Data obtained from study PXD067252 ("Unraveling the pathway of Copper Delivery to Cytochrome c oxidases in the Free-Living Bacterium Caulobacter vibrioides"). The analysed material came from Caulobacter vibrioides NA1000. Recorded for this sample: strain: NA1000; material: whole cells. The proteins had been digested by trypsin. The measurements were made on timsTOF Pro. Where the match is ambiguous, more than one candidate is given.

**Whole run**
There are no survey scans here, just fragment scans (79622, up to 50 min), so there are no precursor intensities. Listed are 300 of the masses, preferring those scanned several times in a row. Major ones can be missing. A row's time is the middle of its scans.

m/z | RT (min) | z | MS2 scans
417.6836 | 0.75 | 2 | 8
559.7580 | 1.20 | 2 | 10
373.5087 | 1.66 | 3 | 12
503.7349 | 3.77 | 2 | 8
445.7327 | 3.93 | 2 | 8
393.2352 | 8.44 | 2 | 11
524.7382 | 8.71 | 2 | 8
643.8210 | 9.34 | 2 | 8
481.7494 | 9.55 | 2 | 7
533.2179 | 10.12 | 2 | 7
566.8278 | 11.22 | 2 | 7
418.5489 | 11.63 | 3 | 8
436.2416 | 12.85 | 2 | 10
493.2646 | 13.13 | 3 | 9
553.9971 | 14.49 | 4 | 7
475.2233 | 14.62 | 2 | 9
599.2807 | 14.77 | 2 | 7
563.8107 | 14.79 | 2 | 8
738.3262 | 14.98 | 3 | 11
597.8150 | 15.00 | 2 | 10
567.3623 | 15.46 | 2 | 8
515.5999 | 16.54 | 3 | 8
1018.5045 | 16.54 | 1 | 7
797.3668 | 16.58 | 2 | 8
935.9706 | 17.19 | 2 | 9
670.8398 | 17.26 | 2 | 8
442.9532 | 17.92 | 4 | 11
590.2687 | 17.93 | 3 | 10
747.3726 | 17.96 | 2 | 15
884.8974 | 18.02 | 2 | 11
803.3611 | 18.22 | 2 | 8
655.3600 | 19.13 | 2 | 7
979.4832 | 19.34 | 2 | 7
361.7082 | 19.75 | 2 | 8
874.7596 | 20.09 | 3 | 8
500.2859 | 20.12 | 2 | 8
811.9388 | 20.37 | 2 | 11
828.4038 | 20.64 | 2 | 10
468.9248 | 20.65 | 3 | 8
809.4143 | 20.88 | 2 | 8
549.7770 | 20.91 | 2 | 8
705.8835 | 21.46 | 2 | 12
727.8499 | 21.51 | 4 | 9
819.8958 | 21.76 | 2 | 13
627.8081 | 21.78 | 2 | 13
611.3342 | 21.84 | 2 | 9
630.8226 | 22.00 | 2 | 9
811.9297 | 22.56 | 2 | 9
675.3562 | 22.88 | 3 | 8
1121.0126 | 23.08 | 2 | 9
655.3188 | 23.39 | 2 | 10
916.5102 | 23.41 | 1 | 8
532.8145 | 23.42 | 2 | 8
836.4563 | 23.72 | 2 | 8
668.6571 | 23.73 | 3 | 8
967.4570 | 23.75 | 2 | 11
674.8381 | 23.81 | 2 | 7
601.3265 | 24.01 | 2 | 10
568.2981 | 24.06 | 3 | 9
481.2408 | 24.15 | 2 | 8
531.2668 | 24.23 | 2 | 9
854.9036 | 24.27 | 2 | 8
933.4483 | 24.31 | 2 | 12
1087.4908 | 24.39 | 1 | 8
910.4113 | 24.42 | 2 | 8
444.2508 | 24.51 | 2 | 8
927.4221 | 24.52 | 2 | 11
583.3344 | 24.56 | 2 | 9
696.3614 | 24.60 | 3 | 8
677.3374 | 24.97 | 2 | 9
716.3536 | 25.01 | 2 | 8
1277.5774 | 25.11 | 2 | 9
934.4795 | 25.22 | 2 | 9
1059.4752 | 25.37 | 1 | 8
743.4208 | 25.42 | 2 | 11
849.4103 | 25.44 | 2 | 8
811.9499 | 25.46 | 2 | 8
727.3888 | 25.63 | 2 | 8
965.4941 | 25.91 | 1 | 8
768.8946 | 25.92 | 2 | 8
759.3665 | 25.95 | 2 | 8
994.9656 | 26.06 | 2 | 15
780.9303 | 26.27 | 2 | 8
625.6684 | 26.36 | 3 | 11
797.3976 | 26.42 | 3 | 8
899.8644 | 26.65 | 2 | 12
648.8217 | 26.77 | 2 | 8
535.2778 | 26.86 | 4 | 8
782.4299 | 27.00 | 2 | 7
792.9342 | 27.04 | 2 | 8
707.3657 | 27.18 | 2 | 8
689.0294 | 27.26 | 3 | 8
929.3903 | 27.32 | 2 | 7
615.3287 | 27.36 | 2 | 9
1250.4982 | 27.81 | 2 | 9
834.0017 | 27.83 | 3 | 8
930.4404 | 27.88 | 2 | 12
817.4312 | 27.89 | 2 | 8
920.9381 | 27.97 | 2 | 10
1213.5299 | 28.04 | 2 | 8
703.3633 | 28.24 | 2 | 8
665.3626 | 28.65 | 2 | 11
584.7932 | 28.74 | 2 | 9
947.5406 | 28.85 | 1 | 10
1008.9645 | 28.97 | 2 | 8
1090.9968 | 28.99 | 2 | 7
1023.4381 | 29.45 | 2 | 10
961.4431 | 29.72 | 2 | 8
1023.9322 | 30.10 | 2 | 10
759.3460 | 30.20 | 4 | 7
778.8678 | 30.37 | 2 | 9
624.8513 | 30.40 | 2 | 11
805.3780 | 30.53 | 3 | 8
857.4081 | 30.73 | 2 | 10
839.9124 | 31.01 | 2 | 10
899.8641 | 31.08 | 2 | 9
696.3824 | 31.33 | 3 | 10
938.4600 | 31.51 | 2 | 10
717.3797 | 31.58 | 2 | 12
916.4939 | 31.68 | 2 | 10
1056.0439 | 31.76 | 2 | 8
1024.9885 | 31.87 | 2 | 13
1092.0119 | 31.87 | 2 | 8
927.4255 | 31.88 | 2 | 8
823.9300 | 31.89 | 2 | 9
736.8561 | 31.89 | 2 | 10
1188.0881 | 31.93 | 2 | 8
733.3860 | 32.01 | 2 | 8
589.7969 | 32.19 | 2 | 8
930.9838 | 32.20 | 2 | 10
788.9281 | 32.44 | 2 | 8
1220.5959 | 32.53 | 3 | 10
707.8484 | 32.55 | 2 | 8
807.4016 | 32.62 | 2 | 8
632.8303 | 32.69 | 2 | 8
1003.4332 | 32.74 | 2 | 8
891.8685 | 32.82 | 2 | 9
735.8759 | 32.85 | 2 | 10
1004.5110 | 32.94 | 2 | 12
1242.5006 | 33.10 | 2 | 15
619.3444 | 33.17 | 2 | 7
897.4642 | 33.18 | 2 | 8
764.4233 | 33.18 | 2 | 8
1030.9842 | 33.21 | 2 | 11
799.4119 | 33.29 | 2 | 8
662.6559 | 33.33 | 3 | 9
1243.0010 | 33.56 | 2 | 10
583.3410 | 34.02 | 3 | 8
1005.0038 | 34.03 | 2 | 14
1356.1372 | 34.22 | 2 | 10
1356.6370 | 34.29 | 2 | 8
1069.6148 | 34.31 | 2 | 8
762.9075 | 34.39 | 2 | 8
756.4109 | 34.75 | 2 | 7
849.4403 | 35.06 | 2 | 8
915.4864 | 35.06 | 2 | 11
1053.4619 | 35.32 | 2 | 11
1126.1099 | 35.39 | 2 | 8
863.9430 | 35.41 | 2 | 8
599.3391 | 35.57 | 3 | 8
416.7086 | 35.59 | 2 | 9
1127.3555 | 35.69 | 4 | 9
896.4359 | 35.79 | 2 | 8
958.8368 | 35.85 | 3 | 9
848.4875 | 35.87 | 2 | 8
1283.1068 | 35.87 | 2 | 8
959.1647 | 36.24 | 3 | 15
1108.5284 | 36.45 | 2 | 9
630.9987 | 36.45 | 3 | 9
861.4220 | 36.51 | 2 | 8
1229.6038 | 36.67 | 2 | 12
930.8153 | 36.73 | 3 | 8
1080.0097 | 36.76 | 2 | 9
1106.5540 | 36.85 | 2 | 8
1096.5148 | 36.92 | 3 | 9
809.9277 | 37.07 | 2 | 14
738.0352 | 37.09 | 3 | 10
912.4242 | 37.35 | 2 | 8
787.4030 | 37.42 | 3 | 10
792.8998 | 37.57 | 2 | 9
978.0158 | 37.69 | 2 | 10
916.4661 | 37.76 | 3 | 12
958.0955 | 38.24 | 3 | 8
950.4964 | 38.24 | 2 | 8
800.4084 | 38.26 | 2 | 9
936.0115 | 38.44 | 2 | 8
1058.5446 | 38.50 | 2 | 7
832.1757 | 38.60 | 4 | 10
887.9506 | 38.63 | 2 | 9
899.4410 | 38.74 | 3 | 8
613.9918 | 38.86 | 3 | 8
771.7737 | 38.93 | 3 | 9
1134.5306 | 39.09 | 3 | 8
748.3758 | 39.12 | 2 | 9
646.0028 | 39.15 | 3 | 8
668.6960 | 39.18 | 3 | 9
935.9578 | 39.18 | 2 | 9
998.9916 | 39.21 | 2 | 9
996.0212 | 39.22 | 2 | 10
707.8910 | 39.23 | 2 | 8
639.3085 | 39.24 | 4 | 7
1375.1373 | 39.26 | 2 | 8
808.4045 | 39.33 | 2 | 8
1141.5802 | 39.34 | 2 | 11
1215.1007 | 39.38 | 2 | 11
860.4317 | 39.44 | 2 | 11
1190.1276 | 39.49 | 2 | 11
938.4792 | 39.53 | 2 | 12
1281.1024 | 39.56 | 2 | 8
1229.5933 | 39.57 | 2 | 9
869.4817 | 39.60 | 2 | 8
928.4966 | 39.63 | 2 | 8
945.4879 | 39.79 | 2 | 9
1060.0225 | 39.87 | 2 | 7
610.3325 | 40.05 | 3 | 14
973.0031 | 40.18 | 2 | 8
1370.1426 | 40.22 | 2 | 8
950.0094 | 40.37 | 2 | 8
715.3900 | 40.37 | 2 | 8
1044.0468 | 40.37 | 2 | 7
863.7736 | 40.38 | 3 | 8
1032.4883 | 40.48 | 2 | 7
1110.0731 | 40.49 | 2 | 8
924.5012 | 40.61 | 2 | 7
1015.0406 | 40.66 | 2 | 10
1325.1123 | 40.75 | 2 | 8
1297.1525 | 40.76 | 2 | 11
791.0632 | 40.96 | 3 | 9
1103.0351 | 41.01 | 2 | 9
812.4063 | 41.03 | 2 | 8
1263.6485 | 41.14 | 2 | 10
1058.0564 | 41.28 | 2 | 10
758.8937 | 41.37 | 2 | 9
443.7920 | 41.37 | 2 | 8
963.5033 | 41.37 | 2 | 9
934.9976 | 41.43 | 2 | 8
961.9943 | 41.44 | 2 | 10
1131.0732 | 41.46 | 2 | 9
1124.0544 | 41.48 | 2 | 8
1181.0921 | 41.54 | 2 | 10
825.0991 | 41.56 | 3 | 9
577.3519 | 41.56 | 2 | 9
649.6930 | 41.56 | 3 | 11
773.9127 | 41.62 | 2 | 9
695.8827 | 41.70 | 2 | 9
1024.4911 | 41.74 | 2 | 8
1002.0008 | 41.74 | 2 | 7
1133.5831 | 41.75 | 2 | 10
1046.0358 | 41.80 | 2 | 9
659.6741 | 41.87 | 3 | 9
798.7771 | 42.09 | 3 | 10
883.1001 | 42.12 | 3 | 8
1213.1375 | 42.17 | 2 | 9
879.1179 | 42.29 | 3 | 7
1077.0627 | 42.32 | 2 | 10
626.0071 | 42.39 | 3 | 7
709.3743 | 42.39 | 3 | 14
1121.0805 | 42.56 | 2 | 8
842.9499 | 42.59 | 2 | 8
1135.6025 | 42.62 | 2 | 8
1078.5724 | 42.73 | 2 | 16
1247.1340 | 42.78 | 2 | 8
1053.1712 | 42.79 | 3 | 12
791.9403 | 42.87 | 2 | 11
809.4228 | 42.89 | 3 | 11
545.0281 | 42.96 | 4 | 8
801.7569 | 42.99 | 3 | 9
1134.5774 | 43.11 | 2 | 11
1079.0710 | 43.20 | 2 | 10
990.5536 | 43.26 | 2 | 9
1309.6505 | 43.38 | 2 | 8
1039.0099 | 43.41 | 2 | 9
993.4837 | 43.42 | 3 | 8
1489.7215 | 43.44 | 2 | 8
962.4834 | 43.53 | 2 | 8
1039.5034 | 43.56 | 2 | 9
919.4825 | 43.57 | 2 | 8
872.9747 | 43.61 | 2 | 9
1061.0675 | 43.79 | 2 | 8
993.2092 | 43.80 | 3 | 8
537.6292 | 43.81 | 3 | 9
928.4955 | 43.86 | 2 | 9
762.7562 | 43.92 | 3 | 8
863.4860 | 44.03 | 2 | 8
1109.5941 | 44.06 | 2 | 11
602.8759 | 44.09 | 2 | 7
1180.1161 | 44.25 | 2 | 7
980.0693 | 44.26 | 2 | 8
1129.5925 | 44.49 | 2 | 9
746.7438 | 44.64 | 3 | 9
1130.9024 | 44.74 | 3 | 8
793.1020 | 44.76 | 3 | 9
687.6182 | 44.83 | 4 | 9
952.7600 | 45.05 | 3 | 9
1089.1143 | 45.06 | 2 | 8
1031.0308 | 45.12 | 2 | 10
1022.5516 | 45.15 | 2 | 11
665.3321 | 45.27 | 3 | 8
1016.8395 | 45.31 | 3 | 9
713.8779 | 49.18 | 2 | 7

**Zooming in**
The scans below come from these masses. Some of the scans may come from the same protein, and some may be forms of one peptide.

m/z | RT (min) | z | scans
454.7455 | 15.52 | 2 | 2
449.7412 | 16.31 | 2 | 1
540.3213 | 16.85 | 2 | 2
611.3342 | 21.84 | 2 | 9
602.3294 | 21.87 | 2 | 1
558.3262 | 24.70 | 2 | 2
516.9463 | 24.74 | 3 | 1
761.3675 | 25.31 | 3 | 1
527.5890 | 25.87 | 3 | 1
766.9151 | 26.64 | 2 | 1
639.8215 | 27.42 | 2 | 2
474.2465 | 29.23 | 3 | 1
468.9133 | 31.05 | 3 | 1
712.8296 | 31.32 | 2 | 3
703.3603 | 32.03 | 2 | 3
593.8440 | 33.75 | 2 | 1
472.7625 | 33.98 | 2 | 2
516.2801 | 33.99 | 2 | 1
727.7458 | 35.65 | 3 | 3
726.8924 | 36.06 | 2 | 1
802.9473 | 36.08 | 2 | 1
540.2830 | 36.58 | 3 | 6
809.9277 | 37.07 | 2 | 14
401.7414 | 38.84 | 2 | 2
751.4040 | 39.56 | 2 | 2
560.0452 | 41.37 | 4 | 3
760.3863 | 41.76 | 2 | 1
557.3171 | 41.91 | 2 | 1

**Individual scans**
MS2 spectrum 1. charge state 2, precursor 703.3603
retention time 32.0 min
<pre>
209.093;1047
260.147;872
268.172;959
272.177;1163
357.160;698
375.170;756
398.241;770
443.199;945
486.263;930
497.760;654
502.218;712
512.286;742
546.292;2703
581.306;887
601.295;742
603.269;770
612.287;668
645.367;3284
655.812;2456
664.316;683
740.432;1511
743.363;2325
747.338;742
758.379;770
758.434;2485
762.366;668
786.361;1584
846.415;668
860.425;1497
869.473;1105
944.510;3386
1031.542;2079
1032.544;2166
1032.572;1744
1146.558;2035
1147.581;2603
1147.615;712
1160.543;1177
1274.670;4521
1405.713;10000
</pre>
Suggested sequence: MKN(deam)SWLVNADVK (99%)
Identified fragments:
p+	1405.713
y11+	1274.670
y8+	944.510
y6+	645.367
y5+	546.292
y7+	758.434
b6-H2O+	743.363
y9+ isotope	1032.544
y9+	1031.542
y10+	1146.558
y7-H2O+	740.432
b7+	860.425
b10+	1160.543
b2+	260.147
internal LVNA	398.241
b3+	375.170
b3-H2O+	357.160

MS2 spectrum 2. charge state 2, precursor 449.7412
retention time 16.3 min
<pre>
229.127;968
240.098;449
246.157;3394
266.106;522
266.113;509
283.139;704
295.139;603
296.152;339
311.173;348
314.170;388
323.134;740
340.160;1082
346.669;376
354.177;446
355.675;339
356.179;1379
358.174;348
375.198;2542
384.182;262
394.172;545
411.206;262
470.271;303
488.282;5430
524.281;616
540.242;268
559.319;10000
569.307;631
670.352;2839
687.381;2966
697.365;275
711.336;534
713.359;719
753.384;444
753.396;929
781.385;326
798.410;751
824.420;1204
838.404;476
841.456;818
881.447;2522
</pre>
Suggested sequence: GADAIAGPAR (30%); else none of these (70%)
Identified fragments:
y2+	246.157
y9-NH3+	824.420
y2-NH3+	229.127
y9+	841.456
y8-NH3+	753.384

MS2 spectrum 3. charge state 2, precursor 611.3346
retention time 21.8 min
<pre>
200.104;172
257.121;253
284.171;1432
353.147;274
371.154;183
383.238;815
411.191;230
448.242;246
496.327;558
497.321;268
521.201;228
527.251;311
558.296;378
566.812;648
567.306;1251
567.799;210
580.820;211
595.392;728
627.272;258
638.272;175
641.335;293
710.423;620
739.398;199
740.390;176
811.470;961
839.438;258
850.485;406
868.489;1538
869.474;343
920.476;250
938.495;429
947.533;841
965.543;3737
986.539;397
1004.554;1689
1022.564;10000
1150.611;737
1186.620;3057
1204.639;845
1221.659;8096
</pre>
Suggested sequence: AQGPGTDVLVHK (99%)
Identified fragments:
y10+	1022.564
p+	1221.659
y9+	965.543
y10-H2O+	1004.554
y8+	868.489
y2+	284.171
y11-NH3++	567.306
y7+	811.470
y9-H2O+	947.533
y3+	383.238
y11+	1150.611
y5+	595.392
y11-H2O++	566.812
y6+	710.423
y4+	496.327
b10+	938.495
y8-H2O+	850.485
b7+	627.272
b9+	839.438
b3+	257.121
b10-H2O+	920.476
b5+	411.191
internal PGTD	371.154
b2+	200.104

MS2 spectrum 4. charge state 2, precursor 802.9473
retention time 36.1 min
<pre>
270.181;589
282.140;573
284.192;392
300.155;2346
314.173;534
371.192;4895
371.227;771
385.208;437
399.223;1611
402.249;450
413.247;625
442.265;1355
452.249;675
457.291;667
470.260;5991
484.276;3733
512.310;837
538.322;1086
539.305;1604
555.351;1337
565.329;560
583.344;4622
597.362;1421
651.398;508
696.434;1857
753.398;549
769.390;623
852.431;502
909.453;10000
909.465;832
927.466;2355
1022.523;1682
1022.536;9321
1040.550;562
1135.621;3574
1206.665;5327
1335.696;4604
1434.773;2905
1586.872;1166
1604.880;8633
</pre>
Suggested sequence: VAVEAILGT(-h2o)TEHNIR (75%); else VAVEAILGTT(-h2o)EHNIR (10%); else none of these (15%)
The peaks do not settle the modification site.
Identified fragments (top candidate):
y8+	909.453
y9+	1022.536
p+	1604.880
b5+	470.260
y11+	1206.665
internal AVEA	371.192
b6+	583.344
y12+	1335.696
y10+	1135.621
y13+	1434.773
internal AVE	300.155
b7+	696.434
b4+	399.223
y4+	539.305
a5+	442.265
a6+	555.351
a4+	371.227
b5-H2O+	452.249
y6+	769.390
b3+	270.181
b6-H2O+	565.329
internal EAI	314.173
y7+	852.431
y3+	402.249

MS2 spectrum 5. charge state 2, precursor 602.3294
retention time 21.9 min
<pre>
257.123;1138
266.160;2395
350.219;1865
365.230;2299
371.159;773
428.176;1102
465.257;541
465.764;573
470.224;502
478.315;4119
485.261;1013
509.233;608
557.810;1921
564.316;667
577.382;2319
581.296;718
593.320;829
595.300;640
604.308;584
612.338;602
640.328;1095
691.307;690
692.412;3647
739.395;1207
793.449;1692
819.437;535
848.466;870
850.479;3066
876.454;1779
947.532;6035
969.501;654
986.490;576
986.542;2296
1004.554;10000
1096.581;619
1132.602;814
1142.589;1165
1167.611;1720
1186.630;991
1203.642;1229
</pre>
Suggested sequence: no peptide assigned

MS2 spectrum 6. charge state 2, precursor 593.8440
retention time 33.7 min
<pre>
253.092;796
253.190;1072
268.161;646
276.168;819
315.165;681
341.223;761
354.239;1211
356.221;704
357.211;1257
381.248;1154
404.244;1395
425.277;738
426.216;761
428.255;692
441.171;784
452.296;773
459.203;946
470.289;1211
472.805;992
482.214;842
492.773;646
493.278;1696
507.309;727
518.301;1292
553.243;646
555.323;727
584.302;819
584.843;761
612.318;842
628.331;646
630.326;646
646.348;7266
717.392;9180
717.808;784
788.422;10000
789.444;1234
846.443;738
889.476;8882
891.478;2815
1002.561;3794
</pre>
Suggested sequence: AILTAAGANSGLK (99%)
Identified fragments:
y9+	788.422
y8+	717.392
y10+	889.476
y7+	646.348
y11+	1002.561
y11-NH3++	493.278
y4+	404.244
y5+	518.301
internal LTAA	357.211
b5+	470.289
b4-H2O+	381.248
p-H2O++	584.843
y7-NH3++	315.165
y11-H2O++	492.773
y7-H2O+	628.331

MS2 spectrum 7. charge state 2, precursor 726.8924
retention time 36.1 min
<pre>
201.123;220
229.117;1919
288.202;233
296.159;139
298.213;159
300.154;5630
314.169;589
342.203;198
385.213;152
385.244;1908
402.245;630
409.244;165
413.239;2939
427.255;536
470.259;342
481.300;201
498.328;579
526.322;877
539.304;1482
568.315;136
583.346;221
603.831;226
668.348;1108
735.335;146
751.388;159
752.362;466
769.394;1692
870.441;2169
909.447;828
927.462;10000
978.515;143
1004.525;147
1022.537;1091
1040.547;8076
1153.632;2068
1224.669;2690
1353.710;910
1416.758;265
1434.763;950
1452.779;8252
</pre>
Suggested sequence: VEAILGTTEHNIR (99%)
Identified fragments:
y8+	927.462
p+	1452.779
y9+	1040.547
b3+	300.154
b4+	413.239
y11+	1224.669
y7+	870.441
y10+	1153.632
b2+	229.117
a4+	385.244
y6+	769.394
y4+	539.304
y5+	668.348
y9-H2O+	1022.537
y12+	1353.710
b5+	526.322
y8-H2O+	909.447
y3+	402.245
internal EAI	314.169
a5+	498.328
internal EAIL	427.255
y6-NH3+	752.362
y2+	288.202
y11-H2O++	603.831
b6+	583.346
a2+	201.123
y6-H2O+	751.388
internal AIL	298.213
internal EAI-H2O	296.159
y10-H2O++	568.315

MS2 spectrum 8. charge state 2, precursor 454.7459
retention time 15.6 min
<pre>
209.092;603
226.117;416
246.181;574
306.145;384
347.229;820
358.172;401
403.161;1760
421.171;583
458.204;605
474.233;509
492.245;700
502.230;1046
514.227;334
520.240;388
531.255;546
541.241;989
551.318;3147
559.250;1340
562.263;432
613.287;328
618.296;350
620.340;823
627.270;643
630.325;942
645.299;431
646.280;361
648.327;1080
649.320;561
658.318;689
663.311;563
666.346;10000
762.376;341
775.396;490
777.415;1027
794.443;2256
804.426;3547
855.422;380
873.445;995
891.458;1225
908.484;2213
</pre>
Suggested sequence: DKNGFTVK (98%)
Identified fragments:
y5+	551.318
p+	908.484
y3+	347.229
y2+	246.181
b6+	663.311
b5+	562.263
b6-H2O+	645.299
b2-H2O+	226.117
b3+	358.172
b6-NH3+	646.280
b7+	762.376

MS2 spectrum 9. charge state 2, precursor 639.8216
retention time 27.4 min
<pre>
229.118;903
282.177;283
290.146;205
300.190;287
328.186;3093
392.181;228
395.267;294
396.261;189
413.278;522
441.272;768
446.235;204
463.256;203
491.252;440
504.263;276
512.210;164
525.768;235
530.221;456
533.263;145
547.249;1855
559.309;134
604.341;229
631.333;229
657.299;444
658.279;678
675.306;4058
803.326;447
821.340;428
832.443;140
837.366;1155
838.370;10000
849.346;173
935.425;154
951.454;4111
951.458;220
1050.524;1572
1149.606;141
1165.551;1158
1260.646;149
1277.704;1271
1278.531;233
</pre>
Suggested sequence: IDVIYQQEDR (99%)
Identified fragments:
y6+	838.370
y7+	951.454
y5+	675.306
b3+	328.186
y4+	547.249
y8+	1050.524
y9+	1165.551
b2+	229.118
b4+	441.272
y5-NH3+	658.279
a4+	413.278
y4-NH3+	530.221
y5-H2O+	657.299
internal DVIY	491.252
y6-NH3+	821.340
a3+	300.190
y8++	525.768
b5+	604.341
y2+	290.146

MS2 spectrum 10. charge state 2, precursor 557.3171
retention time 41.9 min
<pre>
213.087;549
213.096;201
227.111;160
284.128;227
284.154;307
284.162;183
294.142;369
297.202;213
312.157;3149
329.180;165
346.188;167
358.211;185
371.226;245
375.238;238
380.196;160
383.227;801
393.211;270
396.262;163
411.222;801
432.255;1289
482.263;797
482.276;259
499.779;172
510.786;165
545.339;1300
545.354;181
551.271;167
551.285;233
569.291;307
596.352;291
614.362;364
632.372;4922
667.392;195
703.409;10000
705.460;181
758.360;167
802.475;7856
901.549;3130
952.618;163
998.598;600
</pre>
Suggested sequence: DPVVASIGLSR (99%)
Identified fragments:
y7+	703.409
y8+	802.475
y6+	632.372
b3+	312.157
y9+	901.549
y5+	545.339
y4+	432.255
a4+	383.227
b4+	411.222
b5+	482.263
y10+	998.598
b2+	213.087
b3-H2O+	294.142
y6-H2O+	614.362
b6+	569.291
b4-H2O+	393.211
internal VASI	371.226
y3+	375.238
b6-H2O+	551.285
y3-NH3+	358.211
a3+	284.162
internal ASIG	329.180

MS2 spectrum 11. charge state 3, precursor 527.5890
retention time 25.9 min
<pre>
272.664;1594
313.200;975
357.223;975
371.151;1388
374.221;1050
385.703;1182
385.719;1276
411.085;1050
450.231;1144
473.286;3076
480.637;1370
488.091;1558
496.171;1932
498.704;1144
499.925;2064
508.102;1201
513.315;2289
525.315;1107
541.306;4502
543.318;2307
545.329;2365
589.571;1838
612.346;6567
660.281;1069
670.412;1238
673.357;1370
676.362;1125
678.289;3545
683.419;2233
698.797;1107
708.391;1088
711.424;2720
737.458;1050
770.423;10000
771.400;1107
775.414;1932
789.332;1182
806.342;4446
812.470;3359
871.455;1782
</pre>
Suggested sequence: RDLGVAYQDDC(cam)IR (90%)
Identified fragments:
b6+	612.346
b5+	541.306
y6+	806.342
y5+	678.289
a5+	513.315
b7+	775.414
y6-NH3+	789.332
y5-H2O+	660.281
a3+	357.223

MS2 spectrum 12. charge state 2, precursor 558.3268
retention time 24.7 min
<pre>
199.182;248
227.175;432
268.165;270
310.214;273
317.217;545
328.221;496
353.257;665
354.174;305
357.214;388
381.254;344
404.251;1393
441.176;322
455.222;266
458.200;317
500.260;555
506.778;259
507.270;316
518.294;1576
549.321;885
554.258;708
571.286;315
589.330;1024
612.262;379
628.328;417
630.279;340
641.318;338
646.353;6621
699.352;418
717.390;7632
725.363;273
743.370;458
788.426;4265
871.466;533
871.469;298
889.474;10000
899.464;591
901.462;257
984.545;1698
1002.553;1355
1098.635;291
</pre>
Compared with scan 6, the neutral mass is about 71.03 Da lighter. Recurring here: scan 6's y4+, y5+, y7+, y8+, y9+, y10+ and y11+.
Suggested sequence: ILTAAGANSGLK (99%)
Identified fragments:
y10+	889.474
y8+	717.390
y7+	646.353
y9+	788.426
y11-H2O+	984.545
y5+	518.294
y4+	404.251
y11+	1002.553
y6+	589.330
p-H2O++	549.321
y3+	317.217
y10-H2O+	871.466
b3+	328.221
b2+	227.175
internal LTAA	357.214
b4-H2O+	381.254
b3-H2O+	310.214
a2+	199.182

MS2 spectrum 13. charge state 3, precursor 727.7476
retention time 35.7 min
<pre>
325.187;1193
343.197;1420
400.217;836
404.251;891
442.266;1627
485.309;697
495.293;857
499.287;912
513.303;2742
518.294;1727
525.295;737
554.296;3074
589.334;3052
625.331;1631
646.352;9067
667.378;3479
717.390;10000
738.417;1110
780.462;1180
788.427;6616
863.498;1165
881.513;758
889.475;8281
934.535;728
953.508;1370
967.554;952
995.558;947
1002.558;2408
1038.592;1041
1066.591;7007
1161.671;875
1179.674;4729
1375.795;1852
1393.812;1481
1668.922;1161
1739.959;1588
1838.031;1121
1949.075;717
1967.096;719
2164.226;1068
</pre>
Relative to scan 6, this peptide measures about 994.55 Da heavier. The peaks in common include that scan's y4+, y5+, y7+, y8+, y9+, y10+ and y11+.
Suggested sequence: LTQVAPAKDAAILTAAGANSGLK (99%)
Identified fragments:
y8+	717.390
y7+	646.352
y10+	889.475
b11+	1066.591
y9+	788.427
b12+	1179.674
internal PAKDAA	554.296
y6+	589.334
b5+	513.303
y11+	1002.558
b14-H2O+	1375.795
y5+	518.294
b4+	442.266
y19+	1739.959
b14+	1393.812
b3+	343.197
b3-H2O+	325.187
y18+	1668.922
a11+	1038.592
a10+	967.554
b10+	995.558
y4+	404.251
b12-H2O+	1161.671
b5-H2O+	495.293
internal TQVA	400.217
y21+	1967.096
y21-H2O+	1949.075
a5+	485.309

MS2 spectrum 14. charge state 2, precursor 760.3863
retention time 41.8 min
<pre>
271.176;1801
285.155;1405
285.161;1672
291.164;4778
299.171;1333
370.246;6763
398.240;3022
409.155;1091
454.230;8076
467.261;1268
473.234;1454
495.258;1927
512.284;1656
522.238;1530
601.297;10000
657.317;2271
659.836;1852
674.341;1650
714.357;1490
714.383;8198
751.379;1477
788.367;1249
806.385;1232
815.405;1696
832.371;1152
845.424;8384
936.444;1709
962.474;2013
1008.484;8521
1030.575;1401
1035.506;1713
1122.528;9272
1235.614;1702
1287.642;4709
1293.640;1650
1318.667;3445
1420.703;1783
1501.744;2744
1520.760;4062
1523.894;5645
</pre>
Suggested sequence: VGAGLNYMLFYSGK (99%)
Identified fragments:
y5+	601.297
y9+	1122.528
y8+	1008.484
y7+	845.424
y6+	714.383
y4+	454.230
a5+	370.246
y3+	291.164
b5+	398.240
b6-NH3+	495.258
y13+	1420.703
y10+	1235.614
b6+	512.284
internal LNYM	522.238
p-H2O++	751.379
b4+	285.155
internal GAGL	299.171
b8-H2O+	788.367
b8+	806.385
internal NYM	409.155

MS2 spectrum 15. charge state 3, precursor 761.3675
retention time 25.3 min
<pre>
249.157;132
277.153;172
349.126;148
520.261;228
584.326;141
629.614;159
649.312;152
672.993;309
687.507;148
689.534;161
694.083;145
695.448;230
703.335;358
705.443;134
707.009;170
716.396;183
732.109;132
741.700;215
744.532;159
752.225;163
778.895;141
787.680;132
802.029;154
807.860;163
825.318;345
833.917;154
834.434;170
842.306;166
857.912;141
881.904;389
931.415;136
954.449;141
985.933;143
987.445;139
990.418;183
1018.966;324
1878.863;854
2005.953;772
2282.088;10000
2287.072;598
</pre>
Suggested sequence: YLKDELDANGNRQENFEAR (90%)
Identified fragments:
p+	2282.088
y17+	2005.953
y15++	881.904
y12++	703.335
b17++	1018.966
b2+	277.153
y18+++	707.009
b5+	649.312
b16++	954.449
a2+	249.157

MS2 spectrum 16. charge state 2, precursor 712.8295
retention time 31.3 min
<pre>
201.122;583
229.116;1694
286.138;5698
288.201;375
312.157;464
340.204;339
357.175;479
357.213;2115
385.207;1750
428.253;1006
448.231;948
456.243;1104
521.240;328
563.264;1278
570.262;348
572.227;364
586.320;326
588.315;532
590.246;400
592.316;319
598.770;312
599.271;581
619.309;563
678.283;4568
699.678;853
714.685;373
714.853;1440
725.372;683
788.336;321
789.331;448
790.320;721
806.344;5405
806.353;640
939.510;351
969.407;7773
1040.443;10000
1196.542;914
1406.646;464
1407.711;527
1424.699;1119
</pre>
Against scan 11, the neutral mass is about 156.10 Da lighter. Shared peaks include scan 11's y5+ and y6+. Moved by the same mass: scan 11's b5+ to 385.207 (b4+ here), b6+ to 456.243 (b5+ here), b7+ to 619.309 (b6+ here).
Suggested sequence: DLGVAYQDDC(cam)IR (99%)
Identified fragments:
y8+	1040.443
y7+	969.407
b3+	286.138
y6+	806.344
y5+	678.283
a4+	357.213
b4+	385.207
b2+	229.116
y4+	563.264
b5+	456.243
y3+	448.231
y10+	1196.542
a2+	201.122
b6+	619.309
y6-NH3+	789.331
y2+	288.201
y9++	570.262
y6-H2O+	788.336
y10++	598.770

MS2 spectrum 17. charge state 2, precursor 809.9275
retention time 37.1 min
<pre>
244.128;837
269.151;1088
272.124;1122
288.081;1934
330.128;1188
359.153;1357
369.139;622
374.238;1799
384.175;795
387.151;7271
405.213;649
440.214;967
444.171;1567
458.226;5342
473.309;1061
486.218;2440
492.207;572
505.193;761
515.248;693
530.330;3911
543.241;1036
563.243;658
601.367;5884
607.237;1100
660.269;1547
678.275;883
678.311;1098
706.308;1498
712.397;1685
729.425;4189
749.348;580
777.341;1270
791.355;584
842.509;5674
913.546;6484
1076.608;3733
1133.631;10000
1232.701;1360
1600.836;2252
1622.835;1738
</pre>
Suggested sequence: VDDGVGYALQAGVNIK (99%)
Identified fragments:
y11+	1133.631
b4+	387.151
y9+	913.546
y6+	601.367
y8+	842.509
a5+	458.226
y7+	729.425
y5+	530.330
y10+	1076.608
b5+	486.218
internal DDG	288.081
y3+	374.238
y7-NH3+	712.397
b7+	706.308
y12+	1232.701
a4+	359.153
b8+	777.341
b3+	330.128
internal DGV	272.124
a7+	678.311
y4+	473.309
b6+	543.241
a6+	515.248
internal GYAL	405.213
b4-H2O+	369.139
a8+	749.348

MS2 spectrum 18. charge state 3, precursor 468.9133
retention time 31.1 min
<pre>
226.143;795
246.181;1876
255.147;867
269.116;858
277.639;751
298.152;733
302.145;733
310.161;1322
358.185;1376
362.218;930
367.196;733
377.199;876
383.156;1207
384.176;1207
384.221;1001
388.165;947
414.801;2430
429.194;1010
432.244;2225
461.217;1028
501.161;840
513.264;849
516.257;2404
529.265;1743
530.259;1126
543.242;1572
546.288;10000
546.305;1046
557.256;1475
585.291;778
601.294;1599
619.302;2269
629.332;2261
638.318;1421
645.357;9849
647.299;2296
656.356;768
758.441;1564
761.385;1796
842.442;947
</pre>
Relative to scan 1, the neutral mass is about 0.99 Da lighter. The peaks in common include that scan's y5+, y6+ and y7+.
Suggested sequence: MKNSWLVNADVK (99%)
Identified fragments:
y5+	546.288
y6+	645.357
internal KNSW	516.257
b5+	647.299
a5+	619.302
y4+	432.244
y2+	246.181
y5-NH3+	529.265
y7+	758.441
b4+	461.217

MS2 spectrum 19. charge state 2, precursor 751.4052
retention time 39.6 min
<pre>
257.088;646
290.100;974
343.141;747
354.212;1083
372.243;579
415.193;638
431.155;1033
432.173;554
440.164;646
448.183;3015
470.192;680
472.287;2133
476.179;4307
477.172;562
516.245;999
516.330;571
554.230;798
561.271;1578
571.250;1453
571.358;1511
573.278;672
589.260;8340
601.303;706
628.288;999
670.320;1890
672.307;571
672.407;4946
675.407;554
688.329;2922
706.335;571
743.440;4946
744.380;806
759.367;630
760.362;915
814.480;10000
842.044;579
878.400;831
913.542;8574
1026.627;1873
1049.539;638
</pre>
Suggested sequence: SSDWIVAATVTPVR (99%)
Identified fragments:
y8+	814.480
y9+	913.542
b5+	589.260
y6+	672.407
y7+	743.440
b4+	476.179
a4+	448.183
b6+	688.329
y4+	472.287
b6-H2O+	670.320
y10+	1026.627
y5+	571.358
b5-H2O+	571.250
y3-NH3+	354.212
b3+	290.100
b7+	759.367

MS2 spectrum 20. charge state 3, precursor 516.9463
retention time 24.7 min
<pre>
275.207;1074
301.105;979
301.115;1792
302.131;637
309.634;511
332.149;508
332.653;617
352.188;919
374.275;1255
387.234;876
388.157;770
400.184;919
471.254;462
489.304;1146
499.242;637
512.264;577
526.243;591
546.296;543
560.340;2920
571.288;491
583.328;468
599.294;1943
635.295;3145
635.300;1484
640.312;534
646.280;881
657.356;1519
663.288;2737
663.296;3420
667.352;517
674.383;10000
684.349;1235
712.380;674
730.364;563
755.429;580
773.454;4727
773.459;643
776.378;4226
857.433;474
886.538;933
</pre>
Suggested sequence: M(ox)KNSWLVNADVKK (99%)
Identified fragments:
y6+	674.383
y7+	773.454
b6+	776.378
a5+	635.295
y5+	560.340
b5+	663.288
b5-CH4SO+	599.294
internal NAD	301.115
y6-NH3+	657.356
y3+	374.275
y4+	489.304
y2+	275.207
y8+	886.538
internal VNAD	400.184
y7++	387.234
b6-CH4SO+	712.380
y7-H2O+	755.429
b5++	332.149
b7-H2O+	857.433

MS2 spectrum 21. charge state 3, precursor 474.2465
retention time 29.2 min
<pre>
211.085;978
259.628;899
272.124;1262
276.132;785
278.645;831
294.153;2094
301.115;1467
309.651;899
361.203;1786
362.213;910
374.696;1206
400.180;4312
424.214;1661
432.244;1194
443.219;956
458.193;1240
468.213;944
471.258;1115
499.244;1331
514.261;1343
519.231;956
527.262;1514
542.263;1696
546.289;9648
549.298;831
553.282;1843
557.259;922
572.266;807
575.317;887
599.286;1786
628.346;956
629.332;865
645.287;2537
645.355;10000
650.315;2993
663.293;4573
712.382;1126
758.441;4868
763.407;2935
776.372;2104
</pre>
Compared with scan 18, the neutral mass is about 16.00 Da heavier. The peaks in common include that scan's y4+, y5+, y6+ and y7+. Shifted by that mass: scan 18's b5+ to 663.293.
Suggested sequence: M(ox)KNSWLVNADVK (90%)
Identified fragments:
y6+	645.355
y5+	546.289
y7+	758.441
b5+	663.293
internal VNAD	400.180
b5-H2O+	645.287
b6+	776.372
y3+	361.203
internal NAD	301.115
y4+	432.244
y11-H2O++	628.346

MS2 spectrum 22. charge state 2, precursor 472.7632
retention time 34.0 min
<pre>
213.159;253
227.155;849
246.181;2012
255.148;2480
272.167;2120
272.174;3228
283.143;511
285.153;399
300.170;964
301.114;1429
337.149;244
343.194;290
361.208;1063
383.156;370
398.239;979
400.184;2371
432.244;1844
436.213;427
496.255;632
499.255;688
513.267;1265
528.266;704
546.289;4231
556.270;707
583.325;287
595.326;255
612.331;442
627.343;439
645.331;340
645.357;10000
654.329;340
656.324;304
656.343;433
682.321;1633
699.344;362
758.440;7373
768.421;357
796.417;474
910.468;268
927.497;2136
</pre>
Relative to scan 18, the neutral mass is about 460.21 Da lighter. Shared peaks include scan 18's y2+, y4+, y5+, y6+ and y7+.
Suggested sequence: WLVNADVK (99%)
Identified fragments:
y6+	645.357
y7+	758.440
y5+	546.289
a2+	272.174
internal VNAD	400.184
y2+	246.181
y4+	432.244
b6-NH3+	682.321
internal NAD	301.114
y3+	361.208
internal LVNA	398.239
b2+	300.170
b4-NH3+	496.255
y6-H2O+	627.343
b6+	699.344
y3-H2O+	343.194
internal LV	213.159

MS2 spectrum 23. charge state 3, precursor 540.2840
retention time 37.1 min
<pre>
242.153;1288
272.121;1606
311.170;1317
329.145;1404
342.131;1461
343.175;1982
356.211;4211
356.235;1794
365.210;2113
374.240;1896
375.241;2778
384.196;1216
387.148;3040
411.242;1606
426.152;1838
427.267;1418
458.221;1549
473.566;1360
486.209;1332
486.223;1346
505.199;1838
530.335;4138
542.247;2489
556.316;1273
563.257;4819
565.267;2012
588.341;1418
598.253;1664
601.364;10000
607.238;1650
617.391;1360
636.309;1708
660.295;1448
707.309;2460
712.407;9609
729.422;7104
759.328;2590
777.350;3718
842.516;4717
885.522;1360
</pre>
The same neutral mass as scan 17, at another charge and at about the same time. Shared peaks include that scan's b4+, b5+, b8+, y3+, y5+, y6+, y7+ and y8+.
Suggested sequence: VDDGVGYALQAGVNIK (90%)
Identified fragments:
y6+	601.364
y7-NH3+	712.407
y7+	729.422
y8+	842.516
y5+	530.335
b8+	777.350
b4+	387.148
b8-H2O+	759.328
y7++	365.210
y3+	374.240
a5+	458.221
internal DGVG	329.145
b5+	486.223

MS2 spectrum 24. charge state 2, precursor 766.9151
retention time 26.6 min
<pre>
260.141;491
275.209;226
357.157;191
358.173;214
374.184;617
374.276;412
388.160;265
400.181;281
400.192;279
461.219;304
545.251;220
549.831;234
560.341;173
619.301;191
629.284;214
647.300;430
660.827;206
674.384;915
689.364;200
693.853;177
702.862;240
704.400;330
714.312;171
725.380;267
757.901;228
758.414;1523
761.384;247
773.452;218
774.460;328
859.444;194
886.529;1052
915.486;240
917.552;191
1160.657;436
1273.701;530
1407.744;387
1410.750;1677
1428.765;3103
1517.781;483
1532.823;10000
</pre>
Relative to scan 20, the neutral mass is about 16.00 Da lighter. The peaks in common include scan 20's y2+, y3+, y5+, y6+, y7+ and y8+. Shifted by that mass: scan 20's b5+ to 647.300.
Suggested sequence: MKNSWLVNADVKK (99%)
Identified fragments:
p+	1532.823
p-NH3++	758.414
y8+	886.529
y6+	674.384
b3+	374.184
y11+	1273.701
b2+	260.141
b5+	647.300
y3+	374.276
b4+	461.219
internal VNAD	400.181
internal NSW	388.160
p-H2O++	757.901
y2+	275.209
y7+	773.452
b5-H2O+	629.284
b7+	859.444
b3-NH3+	357.157
a5+	619.301
b12++	693.853
y5+	560.341

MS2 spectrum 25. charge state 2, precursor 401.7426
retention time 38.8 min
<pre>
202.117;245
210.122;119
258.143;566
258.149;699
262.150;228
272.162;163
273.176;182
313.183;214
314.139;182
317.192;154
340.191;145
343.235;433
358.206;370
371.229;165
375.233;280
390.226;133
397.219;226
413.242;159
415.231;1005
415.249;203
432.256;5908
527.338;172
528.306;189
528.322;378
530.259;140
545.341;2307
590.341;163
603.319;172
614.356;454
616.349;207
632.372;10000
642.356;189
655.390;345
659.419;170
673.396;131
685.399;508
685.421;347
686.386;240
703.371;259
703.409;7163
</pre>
Relative to scan 10, this peptide measures about 311.15 Da lighter. The peaks in common include that scan's y3+, y4+, y5+, y6+ and y7+. Moved by the same mass: scan 10's b6+ to 258.143 (b3+ here).
Suggested sequence: VASIGLSR (99%)
Identified fragments:
y6+	632.372
y7+	703.409
y4+	432.256
y5+	545.341
y4-NH3+	415.231
b3+	258.143
y7-H2O+	685.399
y6-H2O+	614.356
a4+	343.235
y3-NH3+	358.206
y3+	375.233
y7-NH3+	686.386
y2+	262.150
y5++	273.176
b4+	371.229
internal ASI	272.162

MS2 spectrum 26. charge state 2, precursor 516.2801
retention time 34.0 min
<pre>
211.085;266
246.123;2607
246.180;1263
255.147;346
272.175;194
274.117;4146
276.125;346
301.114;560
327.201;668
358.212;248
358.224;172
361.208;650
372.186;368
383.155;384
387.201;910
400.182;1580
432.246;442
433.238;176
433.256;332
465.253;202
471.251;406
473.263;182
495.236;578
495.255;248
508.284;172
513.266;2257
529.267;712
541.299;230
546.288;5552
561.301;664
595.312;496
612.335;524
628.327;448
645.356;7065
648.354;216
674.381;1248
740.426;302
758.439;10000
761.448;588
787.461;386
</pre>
Compared with scan 22, this peptide measures about 87.03 Da heavier. Shared peaks include that scan's y2+, y3+, y4+, y5+, y6+ and y7+. Shifted by that mass: scan 22's b2+ to 387.201 (b3+ here).
Suggested sequence: SWLVNADVK (99%)
Identified fragments:
y7+	758.439
y6+	645.356
y5+	546.288
b2+	274.117
a2+	246.123
internal VNAD	400.182
y2+	246.180
b3+	387.201
y5-NH3+	529.267
internal LVN	327.201
y3+	361.208
internal NAD	301.114
y6-NH3+	628.327
y4+	432.246
y7-H2O+	740.426

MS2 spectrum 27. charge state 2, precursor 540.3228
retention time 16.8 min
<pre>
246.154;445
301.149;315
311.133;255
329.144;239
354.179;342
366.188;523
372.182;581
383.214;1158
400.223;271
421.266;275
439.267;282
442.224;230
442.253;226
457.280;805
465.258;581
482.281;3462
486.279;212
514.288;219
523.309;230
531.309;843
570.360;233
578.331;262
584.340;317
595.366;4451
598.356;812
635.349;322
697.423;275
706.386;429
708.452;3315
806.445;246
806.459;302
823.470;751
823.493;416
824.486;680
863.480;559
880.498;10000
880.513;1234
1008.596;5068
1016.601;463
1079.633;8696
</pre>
Suggested sequence: AKGDLIVHAR (99%)
Identified fragments:
y8+	880.498
p+	1079.633
y9+	1008.596
y5+	595.366
y4+	482.281
y6+	708.452
y3+	383.214
p-H2O++	531.309
b6+	598.356
y7+	823.470
b4+	372.182
y4-NH3+	465.258
y8-NH3+	863.480
y3-NH3+	366.188
y2+	246.154
b4-H2O+	354.179
internal KGD	301.149
b7+	697.423
y5-NH3+	578.331
y7-NH3+	806.445
a6+	570.360

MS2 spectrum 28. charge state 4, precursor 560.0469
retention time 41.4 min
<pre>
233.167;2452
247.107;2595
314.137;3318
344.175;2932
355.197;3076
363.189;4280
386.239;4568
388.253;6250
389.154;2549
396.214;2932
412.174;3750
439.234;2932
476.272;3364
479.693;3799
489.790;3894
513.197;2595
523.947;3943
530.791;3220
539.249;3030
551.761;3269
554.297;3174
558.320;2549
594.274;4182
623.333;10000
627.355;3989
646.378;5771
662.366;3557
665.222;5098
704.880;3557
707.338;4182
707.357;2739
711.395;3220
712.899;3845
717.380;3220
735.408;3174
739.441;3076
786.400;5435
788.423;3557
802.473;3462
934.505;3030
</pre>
Suggested sequence: AHVGNDIKPTLGFTYFLTDK (90%)
Identified fragments:
y5+	623.333
y6+	786.400
y3+	363.189
b6+	594.274
b7+	707.338
y4+	476.272
b14-H2O++	717.380

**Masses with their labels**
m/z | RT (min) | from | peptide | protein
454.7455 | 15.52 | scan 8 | DKNGFTVK | ompW (or a close relative)
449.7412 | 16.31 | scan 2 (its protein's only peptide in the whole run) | GADAIAGPAR (only a guess) | Helix-turn-helix DNA-binding protein (A0A0H3C6Z0), if the peptide is right (rests on one peptide)
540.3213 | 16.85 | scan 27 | AKGDLIVHAR | ompW
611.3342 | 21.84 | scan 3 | AQGPGTDVLVHK | ompW
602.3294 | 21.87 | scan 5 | unlabelled | -
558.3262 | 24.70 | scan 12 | ILTAAGANSGLK | ompW
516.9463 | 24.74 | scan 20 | M(ox)KNSWLVNADVKK | ompW
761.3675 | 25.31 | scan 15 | YLKDELDANGNRQENFEAR | lptD
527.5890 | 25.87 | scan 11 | RDLGVAYQDDC(cam)IR | lptD
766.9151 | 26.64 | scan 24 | MKNSWLVNADVKK | ompW
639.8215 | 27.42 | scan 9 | IDVIYQQEDR | lptD
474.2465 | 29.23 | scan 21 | M(ox)KNSWLVNADVK | ompW
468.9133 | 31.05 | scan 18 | MKNSWLVNADVK | ompW
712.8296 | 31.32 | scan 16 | DLGVAYQDDC(cam)IR | lptD
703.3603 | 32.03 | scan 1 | MKN(deam)SWLVNADVK | ompW
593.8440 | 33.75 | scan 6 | AILTAAGANSGLK | ompW
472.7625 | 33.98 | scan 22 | WLVNADVK | ompW
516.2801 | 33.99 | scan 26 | SWLVNADVK | ompW
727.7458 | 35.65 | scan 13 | LTQVAPAKDAAILTAAGANSGLK | ompW
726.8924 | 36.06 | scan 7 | VEAILGTTEHNIR | ompW
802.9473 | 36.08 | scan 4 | VAVEAILGT(-h2o)TEHNIR (site uncertain) | ompW
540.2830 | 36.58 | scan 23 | VDDGVGYALQAGVNIK | ompW
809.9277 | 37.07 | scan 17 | VDDGVGYALQAGVNIK | ompW
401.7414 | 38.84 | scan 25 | VASIGLSR | ompW
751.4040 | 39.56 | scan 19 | SSDWIVAATVTPVR | lptD
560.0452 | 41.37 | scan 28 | AHVGNDIKPTLGFTYFLTDK | ompW
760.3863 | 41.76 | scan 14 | VGAGLNYMLFYSGK | ompW
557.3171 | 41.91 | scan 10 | DPVVASIGLSR | ompW

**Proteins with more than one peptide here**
- Scans 1, 3, 4, 6, 7, 8, 10, 12, 13, 14, 17, 18, 20, 21, 22, 23, 24, 25, 26, 27 and 28: 17 peptides of OmpW family outer membrane cation channel (ompW, A0A0H3C811). These scans cover residues 28-107, 131-181 and 202-212 of its 214 residues. 1 of the peptides could also come from a close relative.
- Scans 9, 11, 15, 16 and 19: 5 peptides of LPS-assembly protein LptD (lptD, A0A0H3CA88). These scans cover residues 659-672, 709-727 and 754-776 of its 809 residues.